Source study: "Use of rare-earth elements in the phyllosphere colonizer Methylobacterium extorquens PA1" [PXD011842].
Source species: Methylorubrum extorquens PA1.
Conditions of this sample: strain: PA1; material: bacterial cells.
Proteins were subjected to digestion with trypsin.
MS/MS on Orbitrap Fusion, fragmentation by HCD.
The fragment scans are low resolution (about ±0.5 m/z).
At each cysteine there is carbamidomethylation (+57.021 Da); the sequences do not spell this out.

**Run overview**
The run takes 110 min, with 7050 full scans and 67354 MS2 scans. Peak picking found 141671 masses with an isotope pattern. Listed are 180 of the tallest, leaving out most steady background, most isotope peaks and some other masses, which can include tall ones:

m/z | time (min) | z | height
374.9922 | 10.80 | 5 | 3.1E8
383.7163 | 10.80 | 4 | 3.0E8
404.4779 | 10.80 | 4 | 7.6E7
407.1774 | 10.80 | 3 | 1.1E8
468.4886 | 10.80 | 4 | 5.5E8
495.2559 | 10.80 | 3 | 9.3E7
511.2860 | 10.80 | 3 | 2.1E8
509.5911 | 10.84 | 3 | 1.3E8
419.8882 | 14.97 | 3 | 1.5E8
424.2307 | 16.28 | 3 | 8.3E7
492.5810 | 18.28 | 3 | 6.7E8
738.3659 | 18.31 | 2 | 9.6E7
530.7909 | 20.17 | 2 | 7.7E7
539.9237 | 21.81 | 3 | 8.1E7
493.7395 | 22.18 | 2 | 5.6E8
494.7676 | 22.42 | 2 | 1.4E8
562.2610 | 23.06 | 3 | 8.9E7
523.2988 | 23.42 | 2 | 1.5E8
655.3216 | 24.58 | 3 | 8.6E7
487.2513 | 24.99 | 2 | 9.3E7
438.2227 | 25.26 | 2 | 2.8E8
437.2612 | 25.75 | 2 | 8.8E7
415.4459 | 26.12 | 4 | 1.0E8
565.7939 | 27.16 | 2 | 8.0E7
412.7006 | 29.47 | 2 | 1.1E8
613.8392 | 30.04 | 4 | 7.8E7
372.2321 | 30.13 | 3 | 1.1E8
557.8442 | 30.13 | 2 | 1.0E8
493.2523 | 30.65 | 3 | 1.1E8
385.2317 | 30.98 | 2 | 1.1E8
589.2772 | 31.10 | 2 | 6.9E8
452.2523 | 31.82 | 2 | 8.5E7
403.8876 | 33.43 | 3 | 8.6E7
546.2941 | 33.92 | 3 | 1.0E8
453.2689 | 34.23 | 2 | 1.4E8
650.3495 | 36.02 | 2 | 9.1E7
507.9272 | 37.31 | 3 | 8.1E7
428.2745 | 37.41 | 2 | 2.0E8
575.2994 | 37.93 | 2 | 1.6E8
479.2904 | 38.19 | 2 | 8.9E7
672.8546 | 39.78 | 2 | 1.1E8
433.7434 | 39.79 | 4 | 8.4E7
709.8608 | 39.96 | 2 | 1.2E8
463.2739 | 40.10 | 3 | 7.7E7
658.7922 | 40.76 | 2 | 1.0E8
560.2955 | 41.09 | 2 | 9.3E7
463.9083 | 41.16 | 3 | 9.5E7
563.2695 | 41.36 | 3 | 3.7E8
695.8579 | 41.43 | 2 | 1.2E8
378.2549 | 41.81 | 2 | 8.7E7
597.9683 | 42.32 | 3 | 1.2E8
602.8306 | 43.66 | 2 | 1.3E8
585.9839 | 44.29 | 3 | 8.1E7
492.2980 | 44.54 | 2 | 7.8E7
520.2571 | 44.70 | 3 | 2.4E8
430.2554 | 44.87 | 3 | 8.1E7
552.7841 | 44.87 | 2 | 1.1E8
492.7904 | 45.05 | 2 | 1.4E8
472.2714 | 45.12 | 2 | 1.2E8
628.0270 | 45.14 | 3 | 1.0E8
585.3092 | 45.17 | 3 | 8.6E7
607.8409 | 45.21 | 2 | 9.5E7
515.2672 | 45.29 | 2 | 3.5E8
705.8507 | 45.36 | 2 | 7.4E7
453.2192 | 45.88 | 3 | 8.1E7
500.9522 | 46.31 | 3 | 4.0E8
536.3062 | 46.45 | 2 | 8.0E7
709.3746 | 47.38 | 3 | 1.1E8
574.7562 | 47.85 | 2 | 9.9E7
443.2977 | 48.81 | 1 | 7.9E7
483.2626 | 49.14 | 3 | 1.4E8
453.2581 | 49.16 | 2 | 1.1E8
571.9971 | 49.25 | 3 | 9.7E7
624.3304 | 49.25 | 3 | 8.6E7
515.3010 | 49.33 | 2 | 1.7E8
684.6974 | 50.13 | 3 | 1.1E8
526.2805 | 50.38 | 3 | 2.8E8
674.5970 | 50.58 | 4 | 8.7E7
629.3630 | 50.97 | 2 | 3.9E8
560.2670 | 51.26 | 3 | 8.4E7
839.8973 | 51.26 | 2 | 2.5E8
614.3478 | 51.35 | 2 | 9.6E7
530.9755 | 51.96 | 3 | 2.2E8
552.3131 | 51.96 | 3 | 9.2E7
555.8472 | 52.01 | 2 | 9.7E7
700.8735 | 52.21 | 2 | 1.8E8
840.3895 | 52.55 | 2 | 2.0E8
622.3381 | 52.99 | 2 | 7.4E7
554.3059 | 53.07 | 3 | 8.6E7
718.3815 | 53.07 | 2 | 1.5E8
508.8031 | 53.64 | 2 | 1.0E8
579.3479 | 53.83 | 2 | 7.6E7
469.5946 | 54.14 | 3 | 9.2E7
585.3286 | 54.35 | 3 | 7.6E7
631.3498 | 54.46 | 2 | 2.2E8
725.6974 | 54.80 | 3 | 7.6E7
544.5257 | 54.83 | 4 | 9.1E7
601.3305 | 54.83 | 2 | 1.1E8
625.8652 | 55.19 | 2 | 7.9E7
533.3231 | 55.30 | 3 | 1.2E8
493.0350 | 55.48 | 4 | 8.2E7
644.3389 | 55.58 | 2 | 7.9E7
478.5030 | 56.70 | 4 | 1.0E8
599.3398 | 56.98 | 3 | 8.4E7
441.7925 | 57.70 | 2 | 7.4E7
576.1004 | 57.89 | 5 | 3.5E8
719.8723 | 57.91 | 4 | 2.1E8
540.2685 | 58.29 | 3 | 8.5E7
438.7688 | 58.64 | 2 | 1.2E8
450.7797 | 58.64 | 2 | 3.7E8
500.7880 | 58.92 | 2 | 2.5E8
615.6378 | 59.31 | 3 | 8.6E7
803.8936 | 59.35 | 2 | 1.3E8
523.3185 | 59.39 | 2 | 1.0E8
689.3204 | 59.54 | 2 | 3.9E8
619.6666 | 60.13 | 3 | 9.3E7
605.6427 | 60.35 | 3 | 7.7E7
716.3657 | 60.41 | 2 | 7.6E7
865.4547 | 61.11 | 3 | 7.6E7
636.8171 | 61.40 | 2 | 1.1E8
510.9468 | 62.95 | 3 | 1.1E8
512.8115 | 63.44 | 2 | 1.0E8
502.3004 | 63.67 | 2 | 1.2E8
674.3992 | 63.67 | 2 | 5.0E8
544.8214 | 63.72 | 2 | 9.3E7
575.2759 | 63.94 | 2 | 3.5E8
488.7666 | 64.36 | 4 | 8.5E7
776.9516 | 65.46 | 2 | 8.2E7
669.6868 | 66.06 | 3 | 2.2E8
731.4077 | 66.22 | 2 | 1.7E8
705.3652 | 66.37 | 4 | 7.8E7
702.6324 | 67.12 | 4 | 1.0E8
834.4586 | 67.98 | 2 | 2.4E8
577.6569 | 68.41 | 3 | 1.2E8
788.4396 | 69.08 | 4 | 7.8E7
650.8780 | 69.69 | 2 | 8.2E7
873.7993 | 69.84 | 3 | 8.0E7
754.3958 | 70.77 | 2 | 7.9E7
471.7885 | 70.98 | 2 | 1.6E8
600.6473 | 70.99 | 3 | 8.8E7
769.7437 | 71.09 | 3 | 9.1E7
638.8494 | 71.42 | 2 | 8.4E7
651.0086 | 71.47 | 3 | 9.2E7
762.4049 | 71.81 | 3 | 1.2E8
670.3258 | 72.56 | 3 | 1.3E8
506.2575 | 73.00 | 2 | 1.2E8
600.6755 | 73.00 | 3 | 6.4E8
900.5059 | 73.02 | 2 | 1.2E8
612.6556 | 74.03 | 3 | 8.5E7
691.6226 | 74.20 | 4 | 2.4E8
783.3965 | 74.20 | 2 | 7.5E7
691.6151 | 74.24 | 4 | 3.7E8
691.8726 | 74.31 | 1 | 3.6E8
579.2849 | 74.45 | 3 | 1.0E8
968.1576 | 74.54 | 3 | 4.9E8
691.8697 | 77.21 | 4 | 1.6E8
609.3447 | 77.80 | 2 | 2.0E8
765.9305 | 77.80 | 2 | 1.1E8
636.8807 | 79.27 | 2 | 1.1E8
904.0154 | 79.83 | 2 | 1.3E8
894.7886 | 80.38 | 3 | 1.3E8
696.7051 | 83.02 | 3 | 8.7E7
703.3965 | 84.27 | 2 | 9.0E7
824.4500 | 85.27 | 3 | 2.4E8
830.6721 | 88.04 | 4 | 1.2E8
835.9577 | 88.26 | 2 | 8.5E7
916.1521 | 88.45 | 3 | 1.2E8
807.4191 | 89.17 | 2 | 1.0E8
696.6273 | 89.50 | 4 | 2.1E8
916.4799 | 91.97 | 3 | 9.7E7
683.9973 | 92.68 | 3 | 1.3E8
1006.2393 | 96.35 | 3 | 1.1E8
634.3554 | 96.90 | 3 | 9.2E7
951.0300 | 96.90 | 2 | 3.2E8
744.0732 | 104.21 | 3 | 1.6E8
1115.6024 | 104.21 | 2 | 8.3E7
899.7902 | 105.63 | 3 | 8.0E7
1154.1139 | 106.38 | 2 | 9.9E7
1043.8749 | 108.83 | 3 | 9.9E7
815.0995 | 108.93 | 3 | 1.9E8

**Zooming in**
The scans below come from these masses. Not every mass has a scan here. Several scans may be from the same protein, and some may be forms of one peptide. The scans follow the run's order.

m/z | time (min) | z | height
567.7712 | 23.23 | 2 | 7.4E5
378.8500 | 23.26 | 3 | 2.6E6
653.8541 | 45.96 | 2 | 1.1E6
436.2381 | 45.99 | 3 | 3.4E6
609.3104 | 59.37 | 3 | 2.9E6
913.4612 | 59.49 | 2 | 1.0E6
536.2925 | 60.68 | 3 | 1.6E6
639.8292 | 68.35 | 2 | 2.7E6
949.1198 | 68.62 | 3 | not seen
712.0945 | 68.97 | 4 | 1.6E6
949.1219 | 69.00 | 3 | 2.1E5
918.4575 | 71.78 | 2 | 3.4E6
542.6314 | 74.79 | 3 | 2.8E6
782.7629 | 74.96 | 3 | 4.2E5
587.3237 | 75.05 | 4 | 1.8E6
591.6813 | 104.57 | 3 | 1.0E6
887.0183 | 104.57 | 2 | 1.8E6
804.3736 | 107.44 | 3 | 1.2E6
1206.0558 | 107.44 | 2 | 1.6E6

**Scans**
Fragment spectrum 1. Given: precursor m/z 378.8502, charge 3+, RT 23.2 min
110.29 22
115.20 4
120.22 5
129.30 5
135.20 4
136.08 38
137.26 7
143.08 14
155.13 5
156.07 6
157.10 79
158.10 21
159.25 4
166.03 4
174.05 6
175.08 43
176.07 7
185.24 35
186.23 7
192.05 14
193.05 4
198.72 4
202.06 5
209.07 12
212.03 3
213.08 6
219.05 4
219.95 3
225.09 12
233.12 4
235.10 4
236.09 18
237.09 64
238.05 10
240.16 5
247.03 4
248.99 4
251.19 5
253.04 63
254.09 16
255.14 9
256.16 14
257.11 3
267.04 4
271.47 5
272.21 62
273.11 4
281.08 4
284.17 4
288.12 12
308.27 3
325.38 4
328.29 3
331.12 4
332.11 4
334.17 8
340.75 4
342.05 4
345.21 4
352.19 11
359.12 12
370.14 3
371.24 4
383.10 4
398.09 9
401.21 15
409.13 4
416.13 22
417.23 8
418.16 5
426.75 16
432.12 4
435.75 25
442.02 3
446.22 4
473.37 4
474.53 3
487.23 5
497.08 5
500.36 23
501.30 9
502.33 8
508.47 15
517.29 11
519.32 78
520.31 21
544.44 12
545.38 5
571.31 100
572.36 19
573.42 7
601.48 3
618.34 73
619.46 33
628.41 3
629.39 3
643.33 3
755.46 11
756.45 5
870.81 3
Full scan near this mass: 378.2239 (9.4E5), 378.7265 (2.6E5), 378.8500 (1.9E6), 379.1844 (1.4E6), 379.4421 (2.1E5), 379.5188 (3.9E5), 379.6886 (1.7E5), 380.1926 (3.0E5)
What each peak is: imm H at 110.29 | imm Y at 136.08 | y_1-18 at 157.10 | y_1 at 175.08 | a_2 at 237.09 | y_2 at 288.12 | a_3 at 352.19 | y_3 at 359.12 | y_7-18^2 at 426.75 | y_7^2 at 435.75 | y_8-18^2 at 508.47 | b_4 or y_8^2 at 517.29 | y_4 at 519.32 | y_4 isotope at 520.31 | y_5 at 618.34 | y_5 isotope at 619.46 | y_6 at 755.46 | y_6 isotope at 756.45
Assignment: TYDHVCALR, probability 99%

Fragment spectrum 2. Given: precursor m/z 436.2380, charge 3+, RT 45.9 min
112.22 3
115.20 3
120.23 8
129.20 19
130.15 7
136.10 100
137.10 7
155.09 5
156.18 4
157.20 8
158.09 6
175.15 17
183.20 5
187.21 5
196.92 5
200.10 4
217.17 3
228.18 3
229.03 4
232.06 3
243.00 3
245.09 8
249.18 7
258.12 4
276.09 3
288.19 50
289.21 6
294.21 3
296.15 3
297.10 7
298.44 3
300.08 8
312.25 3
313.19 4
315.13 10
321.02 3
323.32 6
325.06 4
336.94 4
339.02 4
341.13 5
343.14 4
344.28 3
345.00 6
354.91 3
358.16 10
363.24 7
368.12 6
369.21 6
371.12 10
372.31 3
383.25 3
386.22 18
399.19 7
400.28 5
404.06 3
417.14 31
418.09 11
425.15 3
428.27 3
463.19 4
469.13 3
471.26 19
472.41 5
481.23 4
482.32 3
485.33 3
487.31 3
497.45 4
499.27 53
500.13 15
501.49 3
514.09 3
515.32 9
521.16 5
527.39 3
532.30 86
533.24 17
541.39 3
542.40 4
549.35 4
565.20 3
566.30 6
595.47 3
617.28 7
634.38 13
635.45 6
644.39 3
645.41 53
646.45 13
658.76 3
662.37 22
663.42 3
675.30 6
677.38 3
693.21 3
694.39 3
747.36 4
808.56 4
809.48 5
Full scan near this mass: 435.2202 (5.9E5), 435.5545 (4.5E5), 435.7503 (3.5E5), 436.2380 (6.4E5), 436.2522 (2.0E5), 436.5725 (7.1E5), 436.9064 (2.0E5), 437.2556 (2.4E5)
What each peak is: imm Y at 136.10 | y_1-18 at 157.20 | y_1 at 175.15 | y_2 at 288.19 | b_3 at 315.13 | a_4 at 358.16 | b_4 at 386.22 | y_3 at 417.14 | y_3 isotope at 418.09 | b_5 at 499.27 | b_5 isotope at 500.13 | y_4-17 at 515.32 | y_4 at 532.30 | y_4 isotope at 533.24 | y_5 at 645.41 | y_5 isotope at 646.45 | b_6 at 662.37 | b_6 isotope at 663.42
Assignment: KADAIYLDEIR, probability 99%

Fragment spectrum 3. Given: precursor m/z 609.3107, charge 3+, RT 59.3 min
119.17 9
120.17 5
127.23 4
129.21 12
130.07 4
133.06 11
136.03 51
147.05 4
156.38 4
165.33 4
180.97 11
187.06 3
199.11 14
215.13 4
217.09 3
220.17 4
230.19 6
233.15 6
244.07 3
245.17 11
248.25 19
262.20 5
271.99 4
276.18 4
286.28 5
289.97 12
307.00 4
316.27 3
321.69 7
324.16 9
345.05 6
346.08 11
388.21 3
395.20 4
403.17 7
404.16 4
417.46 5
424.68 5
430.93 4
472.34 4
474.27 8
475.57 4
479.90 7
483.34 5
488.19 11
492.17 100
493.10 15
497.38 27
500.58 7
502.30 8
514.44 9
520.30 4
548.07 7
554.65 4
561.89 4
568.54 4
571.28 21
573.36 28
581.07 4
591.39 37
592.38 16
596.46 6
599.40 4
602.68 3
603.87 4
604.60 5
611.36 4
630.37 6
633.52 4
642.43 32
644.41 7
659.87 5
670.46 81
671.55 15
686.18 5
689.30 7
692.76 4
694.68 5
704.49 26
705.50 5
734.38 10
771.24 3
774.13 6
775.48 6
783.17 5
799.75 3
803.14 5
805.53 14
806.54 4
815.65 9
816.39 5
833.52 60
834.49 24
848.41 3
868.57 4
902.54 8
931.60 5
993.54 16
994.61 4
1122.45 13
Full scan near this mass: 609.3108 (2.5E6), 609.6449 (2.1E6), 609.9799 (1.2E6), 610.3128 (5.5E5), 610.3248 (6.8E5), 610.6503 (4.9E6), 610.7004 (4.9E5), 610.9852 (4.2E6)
What each peak is: imm Y at 136.03 | y_1 at 147.05 | y_2-18 at 230.19 | y_2 at 248.25 | y_3 at 395.20 | y_4-18 at 474.27 | b_8-18^2 or y_8-18^2 at 488.19 | y_4 at 492.17 | y_4 isotope at 493.10 | b_8^2 or y_8^2 at 497.38 | b_4 at 514.44 | b_9^2 at 561.89 | b_5 at 571.28 | y_5-18 at 573.36 | y_5 at 591.39 | y_5 isotope at 592.38 | a_6 at 642.43 | b_6 at 670.46 | b_6 isotope at 671.55 | y_6 at 704.49 | y_6 isotope at 705.50 | y_7 at 833.52 | y_7 isotope at 834.49 | y_8 or b_8 at 993.54 | b_9 at 1122.45
Assignment: VREEGVYCEIVPFTK, probability 99%

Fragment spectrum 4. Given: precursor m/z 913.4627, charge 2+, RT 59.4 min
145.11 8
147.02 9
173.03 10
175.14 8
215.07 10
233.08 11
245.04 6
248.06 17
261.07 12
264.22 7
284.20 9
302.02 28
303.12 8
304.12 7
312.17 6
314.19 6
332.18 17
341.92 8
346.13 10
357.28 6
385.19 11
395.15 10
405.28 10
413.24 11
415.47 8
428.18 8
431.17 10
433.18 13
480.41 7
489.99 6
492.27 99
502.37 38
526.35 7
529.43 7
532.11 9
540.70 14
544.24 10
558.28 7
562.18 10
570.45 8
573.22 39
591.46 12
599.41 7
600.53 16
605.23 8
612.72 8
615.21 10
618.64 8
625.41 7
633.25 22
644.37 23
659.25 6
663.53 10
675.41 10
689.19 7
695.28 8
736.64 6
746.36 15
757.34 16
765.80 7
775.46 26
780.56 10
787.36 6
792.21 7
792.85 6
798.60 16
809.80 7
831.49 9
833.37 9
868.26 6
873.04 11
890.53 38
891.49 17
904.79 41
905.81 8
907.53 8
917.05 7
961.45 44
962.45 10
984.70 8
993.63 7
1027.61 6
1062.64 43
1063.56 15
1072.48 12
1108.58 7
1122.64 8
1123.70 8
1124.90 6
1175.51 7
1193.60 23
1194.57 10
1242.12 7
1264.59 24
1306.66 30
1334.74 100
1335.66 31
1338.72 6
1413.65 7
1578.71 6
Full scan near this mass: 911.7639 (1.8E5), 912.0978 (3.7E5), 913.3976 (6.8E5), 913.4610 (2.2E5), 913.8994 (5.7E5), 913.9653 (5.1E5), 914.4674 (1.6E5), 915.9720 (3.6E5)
The same neutral mass as scan 3, in a different charge state and at about the same time. The peaks in common include that scan's b_9, y_1, y_2, y_3, y_4 and y_5.
What each peak is: y_1 at 147.02 | y_2 at 248.06 | a_3 at 357.28 | b_3 at 385.19 | y_3 at 395.15 | y_4 at 492.27 | y_5 at 591.46 | y_7 or b_7 at 833.37 | prec-18^2 at 904.79 | b_9 at 1122.64 | a_11 at 1306.66 | b_11 at 1334.74 | b_11 isotope at 1335.66 | b_12-18 at 1413.65 | b_13 at 1578.71
Assignment: VREEGVYCEIVPFTK, probability 98%

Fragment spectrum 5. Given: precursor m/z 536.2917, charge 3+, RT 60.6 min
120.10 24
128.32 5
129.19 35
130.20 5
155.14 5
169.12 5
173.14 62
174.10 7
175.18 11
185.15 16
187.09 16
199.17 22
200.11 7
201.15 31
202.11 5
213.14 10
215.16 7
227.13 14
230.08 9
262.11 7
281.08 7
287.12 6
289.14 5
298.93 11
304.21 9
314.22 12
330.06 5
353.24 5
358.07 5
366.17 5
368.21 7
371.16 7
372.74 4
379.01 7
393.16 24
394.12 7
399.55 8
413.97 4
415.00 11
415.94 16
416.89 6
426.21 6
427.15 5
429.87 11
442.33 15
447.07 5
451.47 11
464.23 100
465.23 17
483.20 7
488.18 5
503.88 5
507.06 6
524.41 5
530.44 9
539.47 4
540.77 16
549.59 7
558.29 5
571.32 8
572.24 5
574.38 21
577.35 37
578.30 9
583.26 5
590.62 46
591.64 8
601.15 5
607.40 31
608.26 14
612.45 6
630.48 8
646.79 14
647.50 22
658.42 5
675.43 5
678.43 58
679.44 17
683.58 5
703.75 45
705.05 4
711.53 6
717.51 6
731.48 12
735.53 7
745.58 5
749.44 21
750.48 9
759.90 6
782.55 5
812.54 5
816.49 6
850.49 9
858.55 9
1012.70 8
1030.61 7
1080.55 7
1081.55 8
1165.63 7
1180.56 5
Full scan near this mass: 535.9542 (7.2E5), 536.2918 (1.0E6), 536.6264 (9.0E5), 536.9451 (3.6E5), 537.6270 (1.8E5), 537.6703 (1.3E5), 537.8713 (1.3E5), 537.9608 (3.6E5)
What each peak is: imm F at 120.10 | a_2 at 173.14 | y_1 at 175.18 | b_2 at 201.15 | y_2 at 262.11 | y_5^2 at 289.14 | y_3 at 393.16 | y_3 isotope at 394.12 | b_8^2 at 429.87 | b_4 at 442.33 | y_4 at 464.23 | prec-18^3 at 530.44 | b_5 at 539.47 | y_11-18^2 at 574.38 | y_5 at 577.35 | y_5 isotope at 578.30 | y_11^2 at 583.26 | y_6 at 678.43 | y_6 isotope at 679.44 | y_13^2 at 703.75 | b_7 at 711.53 | y_7 at 749.44 | y_7 isotope at 750.48 | b_8 at 858.55 | b_10 at 1030.61 | y_11 at 1165.63
Assignment: VTKLPDGFATIAMSR, probability 99%

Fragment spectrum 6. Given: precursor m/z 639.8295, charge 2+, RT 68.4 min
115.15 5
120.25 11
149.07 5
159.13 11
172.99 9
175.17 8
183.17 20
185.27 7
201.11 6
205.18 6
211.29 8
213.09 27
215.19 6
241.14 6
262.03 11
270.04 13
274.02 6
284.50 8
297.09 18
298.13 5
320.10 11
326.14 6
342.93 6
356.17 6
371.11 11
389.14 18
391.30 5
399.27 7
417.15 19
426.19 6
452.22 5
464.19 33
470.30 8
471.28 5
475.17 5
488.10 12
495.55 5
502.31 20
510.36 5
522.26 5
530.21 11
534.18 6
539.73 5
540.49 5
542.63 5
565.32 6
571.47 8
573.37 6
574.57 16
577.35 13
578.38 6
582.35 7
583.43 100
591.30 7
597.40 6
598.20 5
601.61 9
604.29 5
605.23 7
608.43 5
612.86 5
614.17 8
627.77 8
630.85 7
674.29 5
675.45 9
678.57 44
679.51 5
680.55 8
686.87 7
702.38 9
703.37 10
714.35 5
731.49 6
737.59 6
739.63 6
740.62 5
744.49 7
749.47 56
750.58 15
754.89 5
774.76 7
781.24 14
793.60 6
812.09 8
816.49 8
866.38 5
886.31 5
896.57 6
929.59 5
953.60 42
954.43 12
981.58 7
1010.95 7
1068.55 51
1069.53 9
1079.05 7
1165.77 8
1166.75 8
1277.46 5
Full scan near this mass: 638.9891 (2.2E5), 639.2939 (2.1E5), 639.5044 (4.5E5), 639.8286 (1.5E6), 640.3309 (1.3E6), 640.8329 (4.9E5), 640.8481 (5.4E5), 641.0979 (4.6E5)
Relative to scan 5, the neutral mass is about 328.21 Da lighter. Recurring here: scan 5's y_1, y_2, y_4, y_5, y_6, y_7, y_11 and y_11^2. Shifted by that mass: that scan's b_5 to 211.29 (b_2 here), b_8 to 530.21 (b_5 here), b_10 to 702.38 (b_7 here).
What each peak is: imm F at 120.25 | y_1 at 175.17 | a_2 at 183.17 | b_2 at 211.29 | y_2 at 262.03 | b_3 at 326.14 | y_4 at 464.19 | a_5 at 502.31 | b_5 at 530.21 | a_6 at 573.37 | y_5 at 577.35 | y_5 isotope at 578.38 | y_11^2 at 583.43 | y_6 at 678.57 | y_6 isotope at 679.51 | b_7 at 702.38 | y_7-18 at 731.49 | y_7 at 749.47 | y_7 isotope at 750.58 | y_8 at 896.57 | y_9 at 953.60 | y_9 isotope at 954.43 | y_10 at 1068.55 | y_10 isotope at 1069.53 | y_11 at 1165.77 | y_11 isotope at 1166.75
Assignment: LPDGFATIAMSR, probability 99%

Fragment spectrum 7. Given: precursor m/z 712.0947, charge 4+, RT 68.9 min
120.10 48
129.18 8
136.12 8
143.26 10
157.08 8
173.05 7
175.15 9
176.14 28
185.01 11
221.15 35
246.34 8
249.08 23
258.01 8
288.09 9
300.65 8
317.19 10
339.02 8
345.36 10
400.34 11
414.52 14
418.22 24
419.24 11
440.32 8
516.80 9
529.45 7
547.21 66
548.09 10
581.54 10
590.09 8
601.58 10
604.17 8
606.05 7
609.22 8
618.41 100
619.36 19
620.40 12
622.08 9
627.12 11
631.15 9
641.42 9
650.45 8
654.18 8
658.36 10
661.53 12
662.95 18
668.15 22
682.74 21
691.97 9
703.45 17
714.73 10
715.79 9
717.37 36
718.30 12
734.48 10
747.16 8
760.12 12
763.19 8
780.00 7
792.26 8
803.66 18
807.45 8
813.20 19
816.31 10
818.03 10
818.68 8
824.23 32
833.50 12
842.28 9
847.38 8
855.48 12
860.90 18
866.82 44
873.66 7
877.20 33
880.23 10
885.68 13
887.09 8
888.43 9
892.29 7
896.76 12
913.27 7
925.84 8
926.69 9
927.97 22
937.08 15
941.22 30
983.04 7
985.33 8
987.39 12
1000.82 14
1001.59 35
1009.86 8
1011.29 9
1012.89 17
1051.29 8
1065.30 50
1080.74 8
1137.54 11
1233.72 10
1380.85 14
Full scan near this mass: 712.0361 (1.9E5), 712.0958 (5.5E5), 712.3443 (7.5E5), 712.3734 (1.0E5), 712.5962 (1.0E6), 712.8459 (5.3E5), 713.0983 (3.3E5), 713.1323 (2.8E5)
What each peak is: imm F at 120.10 | y_1-18 at 157.08 | y_1 at 175.15 | a_2 at 221.15 | b_2 at 249.08 | b_3-18 at 288.09 | y_3 at 317.19 | y_4 at 418.22 | y_5 at 547.21 | y_5 isotope at 548.09 | y_6 at 618.41 | y_6 isotope at 619.36 | y_7 at 717.37 | y_7 isotope at 718.30 | y_25^3 at 866.82 | b_20^2 at 1065.30 | y_12 at 1233.72
Assignment: FTGAPVDHADGFIHFSTAEQVAETAAR, probability 99%

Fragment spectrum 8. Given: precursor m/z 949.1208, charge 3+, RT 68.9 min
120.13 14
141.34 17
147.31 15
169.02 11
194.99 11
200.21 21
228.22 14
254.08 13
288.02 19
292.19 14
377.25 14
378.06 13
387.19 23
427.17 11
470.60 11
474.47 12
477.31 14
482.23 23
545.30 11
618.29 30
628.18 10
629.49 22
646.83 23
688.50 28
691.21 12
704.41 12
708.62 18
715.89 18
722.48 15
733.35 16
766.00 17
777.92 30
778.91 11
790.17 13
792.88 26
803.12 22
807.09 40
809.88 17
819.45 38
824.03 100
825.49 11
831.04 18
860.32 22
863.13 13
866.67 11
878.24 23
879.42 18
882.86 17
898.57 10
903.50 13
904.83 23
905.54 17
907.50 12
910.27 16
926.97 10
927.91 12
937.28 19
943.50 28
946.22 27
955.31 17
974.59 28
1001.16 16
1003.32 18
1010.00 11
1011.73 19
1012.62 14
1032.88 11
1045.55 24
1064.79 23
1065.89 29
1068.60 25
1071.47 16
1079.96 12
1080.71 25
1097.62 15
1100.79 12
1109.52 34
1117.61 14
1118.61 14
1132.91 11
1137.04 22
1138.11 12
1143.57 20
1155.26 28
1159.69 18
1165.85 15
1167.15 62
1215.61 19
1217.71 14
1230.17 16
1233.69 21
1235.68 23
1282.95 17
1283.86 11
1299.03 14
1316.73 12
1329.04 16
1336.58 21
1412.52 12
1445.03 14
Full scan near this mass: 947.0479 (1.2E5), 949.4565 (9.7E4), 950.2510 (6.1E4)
What each peak is: imm F at 120.13 | y_2-18 at 228.22 | b_4 at 377.25 | b_5 at 474.47 | y_6 at 618.29 | b_7 at 688.50 | y_13^2 at 691.21 | b_14^2 at 733.35 | b_15^2 at 807.09 | y_23^3 at 824.03 | b_8 at 825.49 | prec-18^3 at 943.50 | y_9 at 974.59 | b_19^2 at 1001.16 | y_10 at 1045.55 | b_11 at 1068.60 | y_20^2 at 1079.96 | y_21^2 at 1137.04 | b_12 at 1215.61 | y_12 at 1233.69
Assignment: FTGAPVDHADGFIHFSTAEQVAETAAR, probability 99%

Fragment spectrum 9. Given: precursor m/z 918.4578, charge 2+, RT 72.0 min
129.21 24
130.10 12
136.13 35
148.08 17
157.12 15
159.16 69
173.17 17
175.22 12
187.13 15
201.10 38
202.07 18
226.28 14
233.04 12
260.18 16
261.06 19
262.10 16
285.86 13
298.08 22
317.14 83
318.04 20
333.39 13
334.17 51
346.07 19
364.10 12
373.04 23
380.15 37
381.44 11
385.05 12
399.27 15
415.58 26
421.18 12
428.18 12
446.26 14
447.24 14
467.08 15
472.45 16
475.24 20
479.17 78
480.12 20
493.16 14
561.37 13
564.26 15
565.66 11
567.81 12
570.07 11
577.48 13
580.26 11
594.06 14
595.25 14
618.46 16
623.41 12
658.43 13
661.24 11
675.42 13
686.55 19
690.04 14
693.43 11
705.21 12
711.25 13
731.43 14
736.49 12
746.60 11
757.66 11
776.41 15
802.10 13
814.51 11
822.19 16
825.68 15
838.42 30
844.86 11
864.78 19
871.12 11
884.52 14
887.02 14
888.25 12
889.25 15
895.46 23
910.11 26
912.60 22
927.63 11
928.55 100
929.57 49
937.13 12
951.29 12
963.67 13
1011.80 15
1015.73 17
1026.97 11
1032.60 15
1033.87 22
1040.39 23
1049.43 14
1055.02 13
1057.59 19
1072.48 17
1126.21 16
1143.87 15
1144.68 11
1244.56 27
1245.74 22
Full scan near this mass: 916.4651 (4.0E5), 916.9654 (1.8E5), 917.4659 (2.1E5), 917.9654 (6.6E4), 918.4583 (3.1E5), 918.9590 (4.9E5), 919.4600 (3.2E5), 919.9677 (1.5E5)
What each peak is: imm Y at 136.13 | y_1 at 148.08 | imm W at 159.16 | a_2 at 173.17 | b_2 at 201.10 | y_2-17 at 317.14 | y_2 at 334.17 | b_3-18 at 346.07 | b_3 at 364.10 | b_4 at 479.17 | b_4 isotope at 480.12 | a_5 at 564.26 | b_6 at 693.43 | y_8 at 928.55 | y_8 isotope at 929.57 | y_11 at 1244.56 | y_11 isotope at 1245.74
Assignment: VTYDITSKPPGTIEWE, probability 99%

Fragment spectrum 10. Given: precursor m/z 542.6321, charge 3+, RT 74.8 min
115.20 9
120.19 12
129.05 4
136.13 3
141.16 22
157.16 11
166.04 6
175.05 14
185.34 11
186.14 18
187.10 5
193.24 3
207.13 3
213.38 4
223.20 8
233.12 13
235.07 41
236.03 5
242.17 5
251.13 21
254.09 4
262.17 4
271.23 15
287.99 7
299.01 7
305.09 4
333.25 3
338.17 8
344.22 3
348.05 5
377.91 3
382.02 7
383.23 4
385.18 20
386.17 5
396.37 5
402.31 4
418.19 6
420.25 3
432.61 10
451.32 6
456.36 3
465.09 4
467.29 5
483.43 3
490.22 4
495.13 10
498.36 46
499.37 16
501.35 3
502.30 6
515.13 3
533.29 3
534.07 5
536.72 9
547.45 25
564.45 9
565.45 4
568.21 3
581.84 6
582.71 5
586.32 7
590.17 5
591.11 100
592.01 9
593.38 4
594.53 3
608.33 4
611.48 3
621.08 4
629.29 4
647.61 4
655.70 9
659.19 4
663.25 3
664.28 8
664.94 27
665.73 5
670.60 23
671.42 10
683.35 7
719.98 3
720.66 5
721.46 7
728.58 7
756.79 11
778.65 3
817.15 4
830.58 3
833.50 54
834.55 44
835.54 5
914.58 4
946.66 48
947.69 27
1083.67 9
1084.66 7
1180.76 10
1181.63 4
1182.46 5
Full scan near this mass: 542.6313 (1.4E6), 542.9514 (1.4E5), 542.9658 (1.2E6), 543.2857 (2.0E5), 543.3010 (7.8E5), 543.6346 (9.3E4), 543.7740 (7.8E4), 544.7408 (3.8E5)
What each peak is: b_2 at 115.20 | imm F at 120.19 | imm Y at 136.13 | y_1-18 at 157.16 | y_1 at 175.05 | b_3 at 186.14 | y_2-17 or a_4 at 271.23 | y_3 at 385.18 | y_3 isotope at 386.17 | y_4 at 498.36 | y_4 isotope at 499.37 | prec-18^3 at 536.72 | y_10^2 at 591.11 | y_11^2 at 664.28 | y_13^2 at 756.79 | y_7 at 833.50 | y_8 at 946.66 | y_8 isotope at 947.69 | y_9 at 1083.67 | y_9 isotope at 1084.66 | y_10 at 1180.76 | y_10 isotope at 1181.63
Assignment: GGALFPHLYGDLPLR, probability 99%

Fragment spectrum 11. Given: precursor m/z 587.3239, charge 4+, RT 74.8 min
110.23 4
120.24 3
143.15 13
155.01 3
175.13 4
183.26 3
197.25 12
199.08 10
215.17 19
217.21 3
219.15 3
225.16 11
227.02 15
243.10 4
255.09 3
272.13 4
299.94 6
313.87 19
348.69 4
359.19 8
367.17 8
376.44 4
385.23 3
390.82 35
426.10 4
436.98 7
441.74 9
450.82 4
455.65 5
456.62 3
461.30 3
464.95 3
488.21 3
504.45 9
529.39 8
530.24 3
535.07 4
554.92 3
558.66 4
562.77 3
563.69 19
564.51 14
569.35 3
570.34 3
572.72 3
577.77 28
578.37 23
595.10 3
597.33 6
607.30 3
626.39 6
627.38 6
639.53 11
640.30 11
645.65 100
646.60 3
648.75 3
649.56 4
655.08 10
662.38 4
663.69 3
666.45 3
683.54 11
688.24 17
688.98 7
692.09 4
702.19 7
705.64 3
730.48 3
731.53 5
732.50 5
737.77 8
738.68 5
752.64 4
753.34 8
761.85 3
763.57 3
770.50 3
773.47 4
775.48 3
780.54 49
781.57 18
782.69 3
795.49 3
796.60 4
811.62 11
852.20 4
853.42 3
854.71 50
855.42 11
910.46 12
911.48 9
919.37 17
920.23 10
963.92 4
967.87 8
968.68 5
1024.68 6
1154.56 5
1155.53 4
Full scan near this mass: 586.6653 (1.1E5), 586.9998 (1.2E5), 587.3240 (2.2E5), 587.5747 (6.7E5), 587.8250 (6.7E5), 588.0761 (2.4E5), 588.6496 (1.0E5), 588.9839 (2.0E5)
What each peak is: imm H at 110.23 | imm F at 120.24 | y_1 at 175.13 | a_2 at 215.17 | b_2-18 at 225.16 | b_2 at 243.10 | y_6^2 at 313.87 | y_3 at 359.19 | y_8^2 at 390.82 | b_12^3 at 441.74 | y_5 at 529.39 | y_5 isotope at 530.24 | y_6 at 626.39 | b_6 at 639.53 | y_18^3 at 645.65 | y_7 at 683.54 | y_13^2 at 688.24 | y_8 at 780.54 | y_8 isotope at 781.57 | y_16^2 at 854.71 | b_8-18 at 855.42 | y_17^2 at 919.37 | y_10 at 1024.68
Assignment: ELGLPESFVGRHPFPGPGLAIR, probability 99%

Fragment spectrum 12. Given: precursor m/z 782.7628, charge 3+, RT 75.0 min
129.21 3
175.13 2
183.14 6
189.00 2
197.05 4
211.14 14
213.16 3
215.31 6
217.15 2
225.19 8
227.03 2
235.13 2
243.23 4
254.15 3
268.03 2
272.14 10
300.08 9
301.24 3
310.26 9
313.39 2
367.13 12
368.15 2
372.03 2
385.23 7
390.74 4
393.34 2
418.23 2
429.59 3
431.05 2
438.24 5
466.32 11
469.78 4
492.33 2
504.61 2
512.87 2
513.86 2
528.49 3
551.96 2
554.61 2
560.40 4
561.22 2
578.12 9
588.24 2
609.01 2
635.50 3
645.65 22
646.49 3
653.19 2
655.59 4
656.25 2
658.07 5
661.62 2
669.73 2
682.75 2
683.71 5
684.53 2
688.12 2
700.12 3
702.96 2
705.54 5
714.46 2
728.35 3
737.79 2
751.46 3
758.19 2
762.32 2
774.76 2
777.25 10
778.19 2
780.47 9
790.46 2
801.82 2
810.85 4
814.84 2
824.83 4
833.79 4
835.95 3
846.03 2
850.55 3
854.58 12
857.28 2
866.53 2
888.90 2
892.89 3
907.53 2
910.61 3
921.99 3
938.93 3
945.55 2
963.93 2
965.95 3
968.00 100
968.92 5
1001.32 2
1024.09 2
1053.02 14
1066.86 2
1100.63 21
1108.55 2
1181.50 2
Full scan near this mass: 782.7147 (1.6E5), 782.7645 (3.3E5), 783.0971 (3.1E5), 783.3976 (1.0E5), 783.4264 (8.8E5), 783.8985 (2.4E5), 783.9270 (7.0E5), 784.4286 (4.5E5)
Same neutral mass as scan 11, in a different charge state and at about the same time. Recurring here: scan 11's b_2, y_1, y_8, y_16^2 and y_18^3.
What each peak is: y_1 at 175.13 | b_2-18 at 225.19 | b_2 at 243.23 | a_3 at 272.14 | b_3 at 300.08 | y_18^3 at 645.65 | y_8 at 780.47 | y_16^2 at 854.58 | y_18^2 at 968.00 | y_19^2 at 1024.09 | y_20^2 at 1053.02
Assignment: ELGLPESFVGRHPFPGPGLAIR, probability 99%

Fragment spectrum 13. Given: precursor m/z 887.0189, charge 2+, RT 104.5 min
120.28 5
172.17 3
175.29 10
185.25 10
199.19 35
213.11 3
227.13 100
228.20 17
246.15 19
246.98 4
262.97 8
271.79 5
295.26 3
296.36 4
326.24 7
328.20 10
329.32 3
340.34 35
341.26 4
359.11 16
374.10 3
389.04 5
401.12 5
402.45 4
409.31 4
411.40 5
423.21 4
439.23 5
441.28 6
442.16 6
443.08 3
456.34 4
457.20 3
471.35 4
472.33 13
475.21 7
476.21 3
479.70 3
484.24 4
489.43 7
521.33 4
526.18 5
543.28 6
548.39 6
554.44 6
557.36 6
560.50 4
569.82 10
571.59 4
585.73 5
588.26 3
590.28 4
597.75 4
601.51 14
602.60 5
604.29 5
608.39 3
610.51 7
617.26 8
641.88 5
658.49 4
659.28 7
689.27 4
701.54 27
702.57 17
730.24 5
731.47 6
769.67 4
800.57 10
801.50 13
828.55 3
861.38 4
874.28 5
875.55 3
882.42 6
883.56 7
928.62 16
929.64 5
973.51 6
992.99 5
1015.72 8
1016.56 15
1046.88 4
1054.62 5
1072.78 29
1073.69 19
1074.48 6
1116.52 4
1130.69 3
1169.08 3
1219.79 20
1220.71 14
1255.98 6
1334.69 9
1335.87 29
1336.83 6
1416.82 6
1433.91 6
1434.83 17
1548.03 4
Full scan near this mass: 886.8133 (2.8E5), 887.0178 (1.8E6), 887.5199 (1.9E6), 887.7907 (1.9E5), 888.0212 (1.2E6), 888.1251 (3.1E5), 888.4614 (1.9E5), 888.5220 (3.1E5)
What each peak is: imm F at 120.28 | y_1 at 175.29 | a_2 at 199.19 | b_2 at 227.13 | y_2 at 246.15 | b_3 at 340.34 | y_3 at 359.11 | a_4 at 411.40 | y_4 at 472.33 | b_5 at 554.44 | y_11-18^2 at 601.51 | y_6 or b_6 at 701.54 | y_7 at 800.57 | y_8 at 928.62 | y_8 isotope at 929.64 | b_9 at 973.51 | y_9 at 1015.72 | y_10 or b_10 at 1072.78 | y_11 at 1219.79 | y_11 isotope at 1220.71 | y_12 at 1334.69 | y_13-17 at 1416.82 | y_13 at 1433.91
Assignment: ILIVDFGSQVTQLIAR, probability 99%

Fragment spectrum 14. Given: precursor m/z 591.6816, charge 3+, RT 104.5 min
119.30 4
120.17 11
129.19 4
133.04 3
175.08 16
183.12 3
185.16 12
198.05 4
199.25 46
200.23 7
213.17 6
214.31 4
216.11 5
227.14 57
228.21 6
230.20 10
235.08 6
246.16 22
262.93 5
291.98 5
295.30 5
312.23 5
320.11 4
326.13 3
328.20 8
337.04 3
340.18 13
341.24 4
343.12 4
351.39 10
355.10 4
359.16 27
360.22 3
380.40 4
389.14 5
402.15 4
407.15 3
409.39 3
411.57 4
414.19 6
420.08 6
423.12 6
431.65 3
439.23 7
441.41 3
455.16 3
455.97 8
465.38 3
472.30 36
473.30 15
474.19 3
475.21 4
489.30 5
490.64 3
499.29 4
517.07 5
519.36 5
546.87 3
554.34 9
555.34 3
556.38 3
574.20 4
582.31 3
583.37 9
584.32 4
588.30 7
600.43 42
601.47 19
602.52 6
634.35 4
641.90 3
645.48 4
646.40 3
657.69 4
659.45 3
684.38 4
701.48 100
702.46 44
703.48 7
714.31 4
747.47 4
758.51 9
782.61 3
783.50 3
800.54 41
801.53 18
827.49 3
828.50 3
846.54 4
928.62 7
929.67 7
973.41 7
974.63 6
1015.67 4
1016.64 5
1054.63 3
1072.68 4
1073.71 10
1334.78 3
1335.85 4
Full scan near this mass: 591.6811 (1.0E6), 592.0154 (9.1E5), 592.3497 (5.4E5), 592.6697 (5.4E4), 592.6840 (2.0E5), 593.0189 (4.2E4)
The same neutral mass as scan 13, at another charge and at about the same time. The peaks in common include that scan's y_1, y_2, y_3, y_4, y_7, y_8, y_9 and y_12.
What each peak is: imm F at 120.17 | y_1 at 175.08 | a_2 at 199.25 | b_2 at 227.14 | y_2 at 246.16 | a_3 at 312.23 | b_3 at 340.18 | y_6^2 or b_6^2 at 351.39 | y_3 at 359.16 | y_3 isotope at 360.22 | b_4 at 439.23 | y_8-18^2 at 455.97 | y_4 at 472.30 | y_4 isotope at 473.30 | b_5 at 554.34 | b_5 isotope at 555.34 | y_5-17 at 583.37 | y_5-17 isotope at 584.32 | y_5 at 600.43 | y_5 isotope at 601.47 | y_6 or b_6 at 701.48 | b_7 at 758.51 | y_7 at 800.54 | y_7 isotope at 801.53 | b_8-18 at 827.49 | y_8 at 928.62 | y_9 at 1015.67 | y_12 at 1334.78
Assignment: ILIVDFGSQVTQLIAR, probability 99%

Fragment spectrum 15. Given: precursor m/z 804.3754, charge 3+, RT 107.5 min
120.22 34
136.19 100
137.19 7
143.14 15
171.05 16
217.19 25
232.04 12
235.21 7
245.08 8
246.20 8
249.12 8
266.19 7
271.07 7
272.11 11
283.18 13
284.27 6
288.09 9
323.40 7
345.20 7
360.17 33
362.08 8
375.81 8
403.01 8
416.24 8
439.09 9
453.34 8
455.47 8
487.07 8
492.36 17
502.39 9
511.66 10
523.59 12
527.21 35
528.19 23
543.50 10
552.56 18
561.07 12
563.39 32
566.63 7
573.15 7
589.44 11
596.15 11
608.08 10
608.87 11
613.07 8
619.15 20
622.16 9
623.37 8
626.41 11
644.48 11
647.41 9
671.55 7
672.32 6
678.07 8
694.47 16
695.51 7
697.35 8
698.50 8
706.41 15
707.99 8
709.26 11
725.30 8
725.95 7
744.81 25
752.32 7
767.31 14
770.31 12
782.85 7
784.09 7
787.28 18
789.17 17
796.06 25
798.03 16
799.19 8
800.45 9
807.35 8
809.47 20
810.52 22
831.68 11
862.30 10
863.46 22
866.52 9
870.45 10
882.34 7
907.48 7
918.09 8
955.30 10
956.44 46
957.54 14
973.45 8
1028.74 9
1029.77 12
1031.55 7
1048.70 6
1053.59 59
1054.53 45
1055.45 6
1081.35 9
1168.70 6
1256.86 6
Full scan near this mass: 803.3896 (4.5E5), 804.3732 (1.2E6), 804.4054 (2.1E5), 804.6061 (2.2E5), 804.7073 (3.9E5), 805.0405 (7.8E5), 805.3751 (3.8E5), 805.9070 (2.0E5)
What each peak is: imm F at 120.22 | imm Y at 136.19 | a_2 at 143.14 | y_3 at 345.20 | y_4 at 492.36 | y_9^2 at 527.21 | y_5 at 563.39 | b_12-18^2 at 589.44 | y_10^2 at 608.87 | y_6 at 694.47 | y_6 isotope at 695.51 | y_7 at 809.47 | y_8 at 956.44 | y_8 isotope at 957.54 | y_9 at 1053.59 | y_9 isotope at 1054.53
Assignment: AVTSVDGMTADFYPFDMAFLGR, probability 99%

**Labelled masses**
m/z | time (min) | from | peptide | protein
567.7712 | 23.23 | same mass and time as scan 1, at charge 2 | TYDHVCALR | guaA
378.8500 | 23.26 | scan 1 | TYDHVCALR | guaA
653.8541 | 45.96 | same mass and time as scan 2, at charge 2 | KADAIYLDEIR | guaA
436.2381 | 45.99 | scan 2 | KADAIYLDEIR | guaA
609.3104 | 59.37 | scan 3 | VREEGVYCEIVPFTK | guaA
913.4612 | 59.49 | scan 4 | VREEGVYCEIVPFTK | guaA
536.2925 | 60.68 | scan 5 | VTKLPDGFATIAMSR | guaA
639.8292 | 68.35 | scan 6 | LPDGFATIAMSR | guaA
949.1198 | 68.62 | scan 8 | FTGAPVDHADGFIHFSTAEQVAETAAR | Dihydroorotate dehydrogenase (A0A2N9ASU6)
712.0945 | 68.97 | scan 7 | FTGAPVDHADGFIHFSTAEQVAETAAR | Dihydroorotate dehydrogenase (A0A2N9ASU6)
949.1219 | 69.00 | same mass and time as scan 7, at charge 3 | FTGAPVDHADGFIHFSTAEQVAETAAR | Dihydroorotate dehydrogenase (A0A2N9ASU6)
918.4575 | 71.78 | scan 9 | VTYDITSKPPGTIEWE | guaA
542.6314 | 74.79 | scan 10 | GGALFPHLYGDLPLR | Dihydroorotate dehydrogenase (A0A2N9ASU6)
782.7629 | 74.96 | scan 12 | ELGLPESFVGRHPFPGPGLAIR | guaA
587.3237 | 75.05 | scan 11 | ELGLPESFVGRHPFPGPGLAIR | guaA
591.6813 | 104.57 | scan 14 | ILIVDFGSQVTQLIAR | guaA
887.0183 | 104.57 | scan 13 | ILIVDFGSQVTQLIAR | guaA
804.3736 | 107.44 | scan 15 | AVTSVDGMTADFYPFDMAFLGR | guaA
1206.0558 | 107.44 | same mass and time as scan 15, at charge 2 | AVTSVDGMTADFYPFDMAFLGR | guaA

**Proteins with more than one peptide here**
- Scans 1, 2, 3, 4, 5, 6, 9, 11, 12, 13, 14 and 15: 9 peptides of GMP synthase [glutamine-hydrolyzing] (guaA, A0A1S1P2W7, Methylorubrum extorquens). These scans cover residues 11-26, 28-42, 143-157, 386-407, 422-432, 461-491 and 506-521 of its 521 residues.
- Scans 7, 8 and 10: 2 peptides of Dihydroorotate dehydrogenase (TK0001_3817, A0A2N9ASU6, Methylorubrum extorquens). These scans cover residues 22-48 and 77-91 of its 116 residues.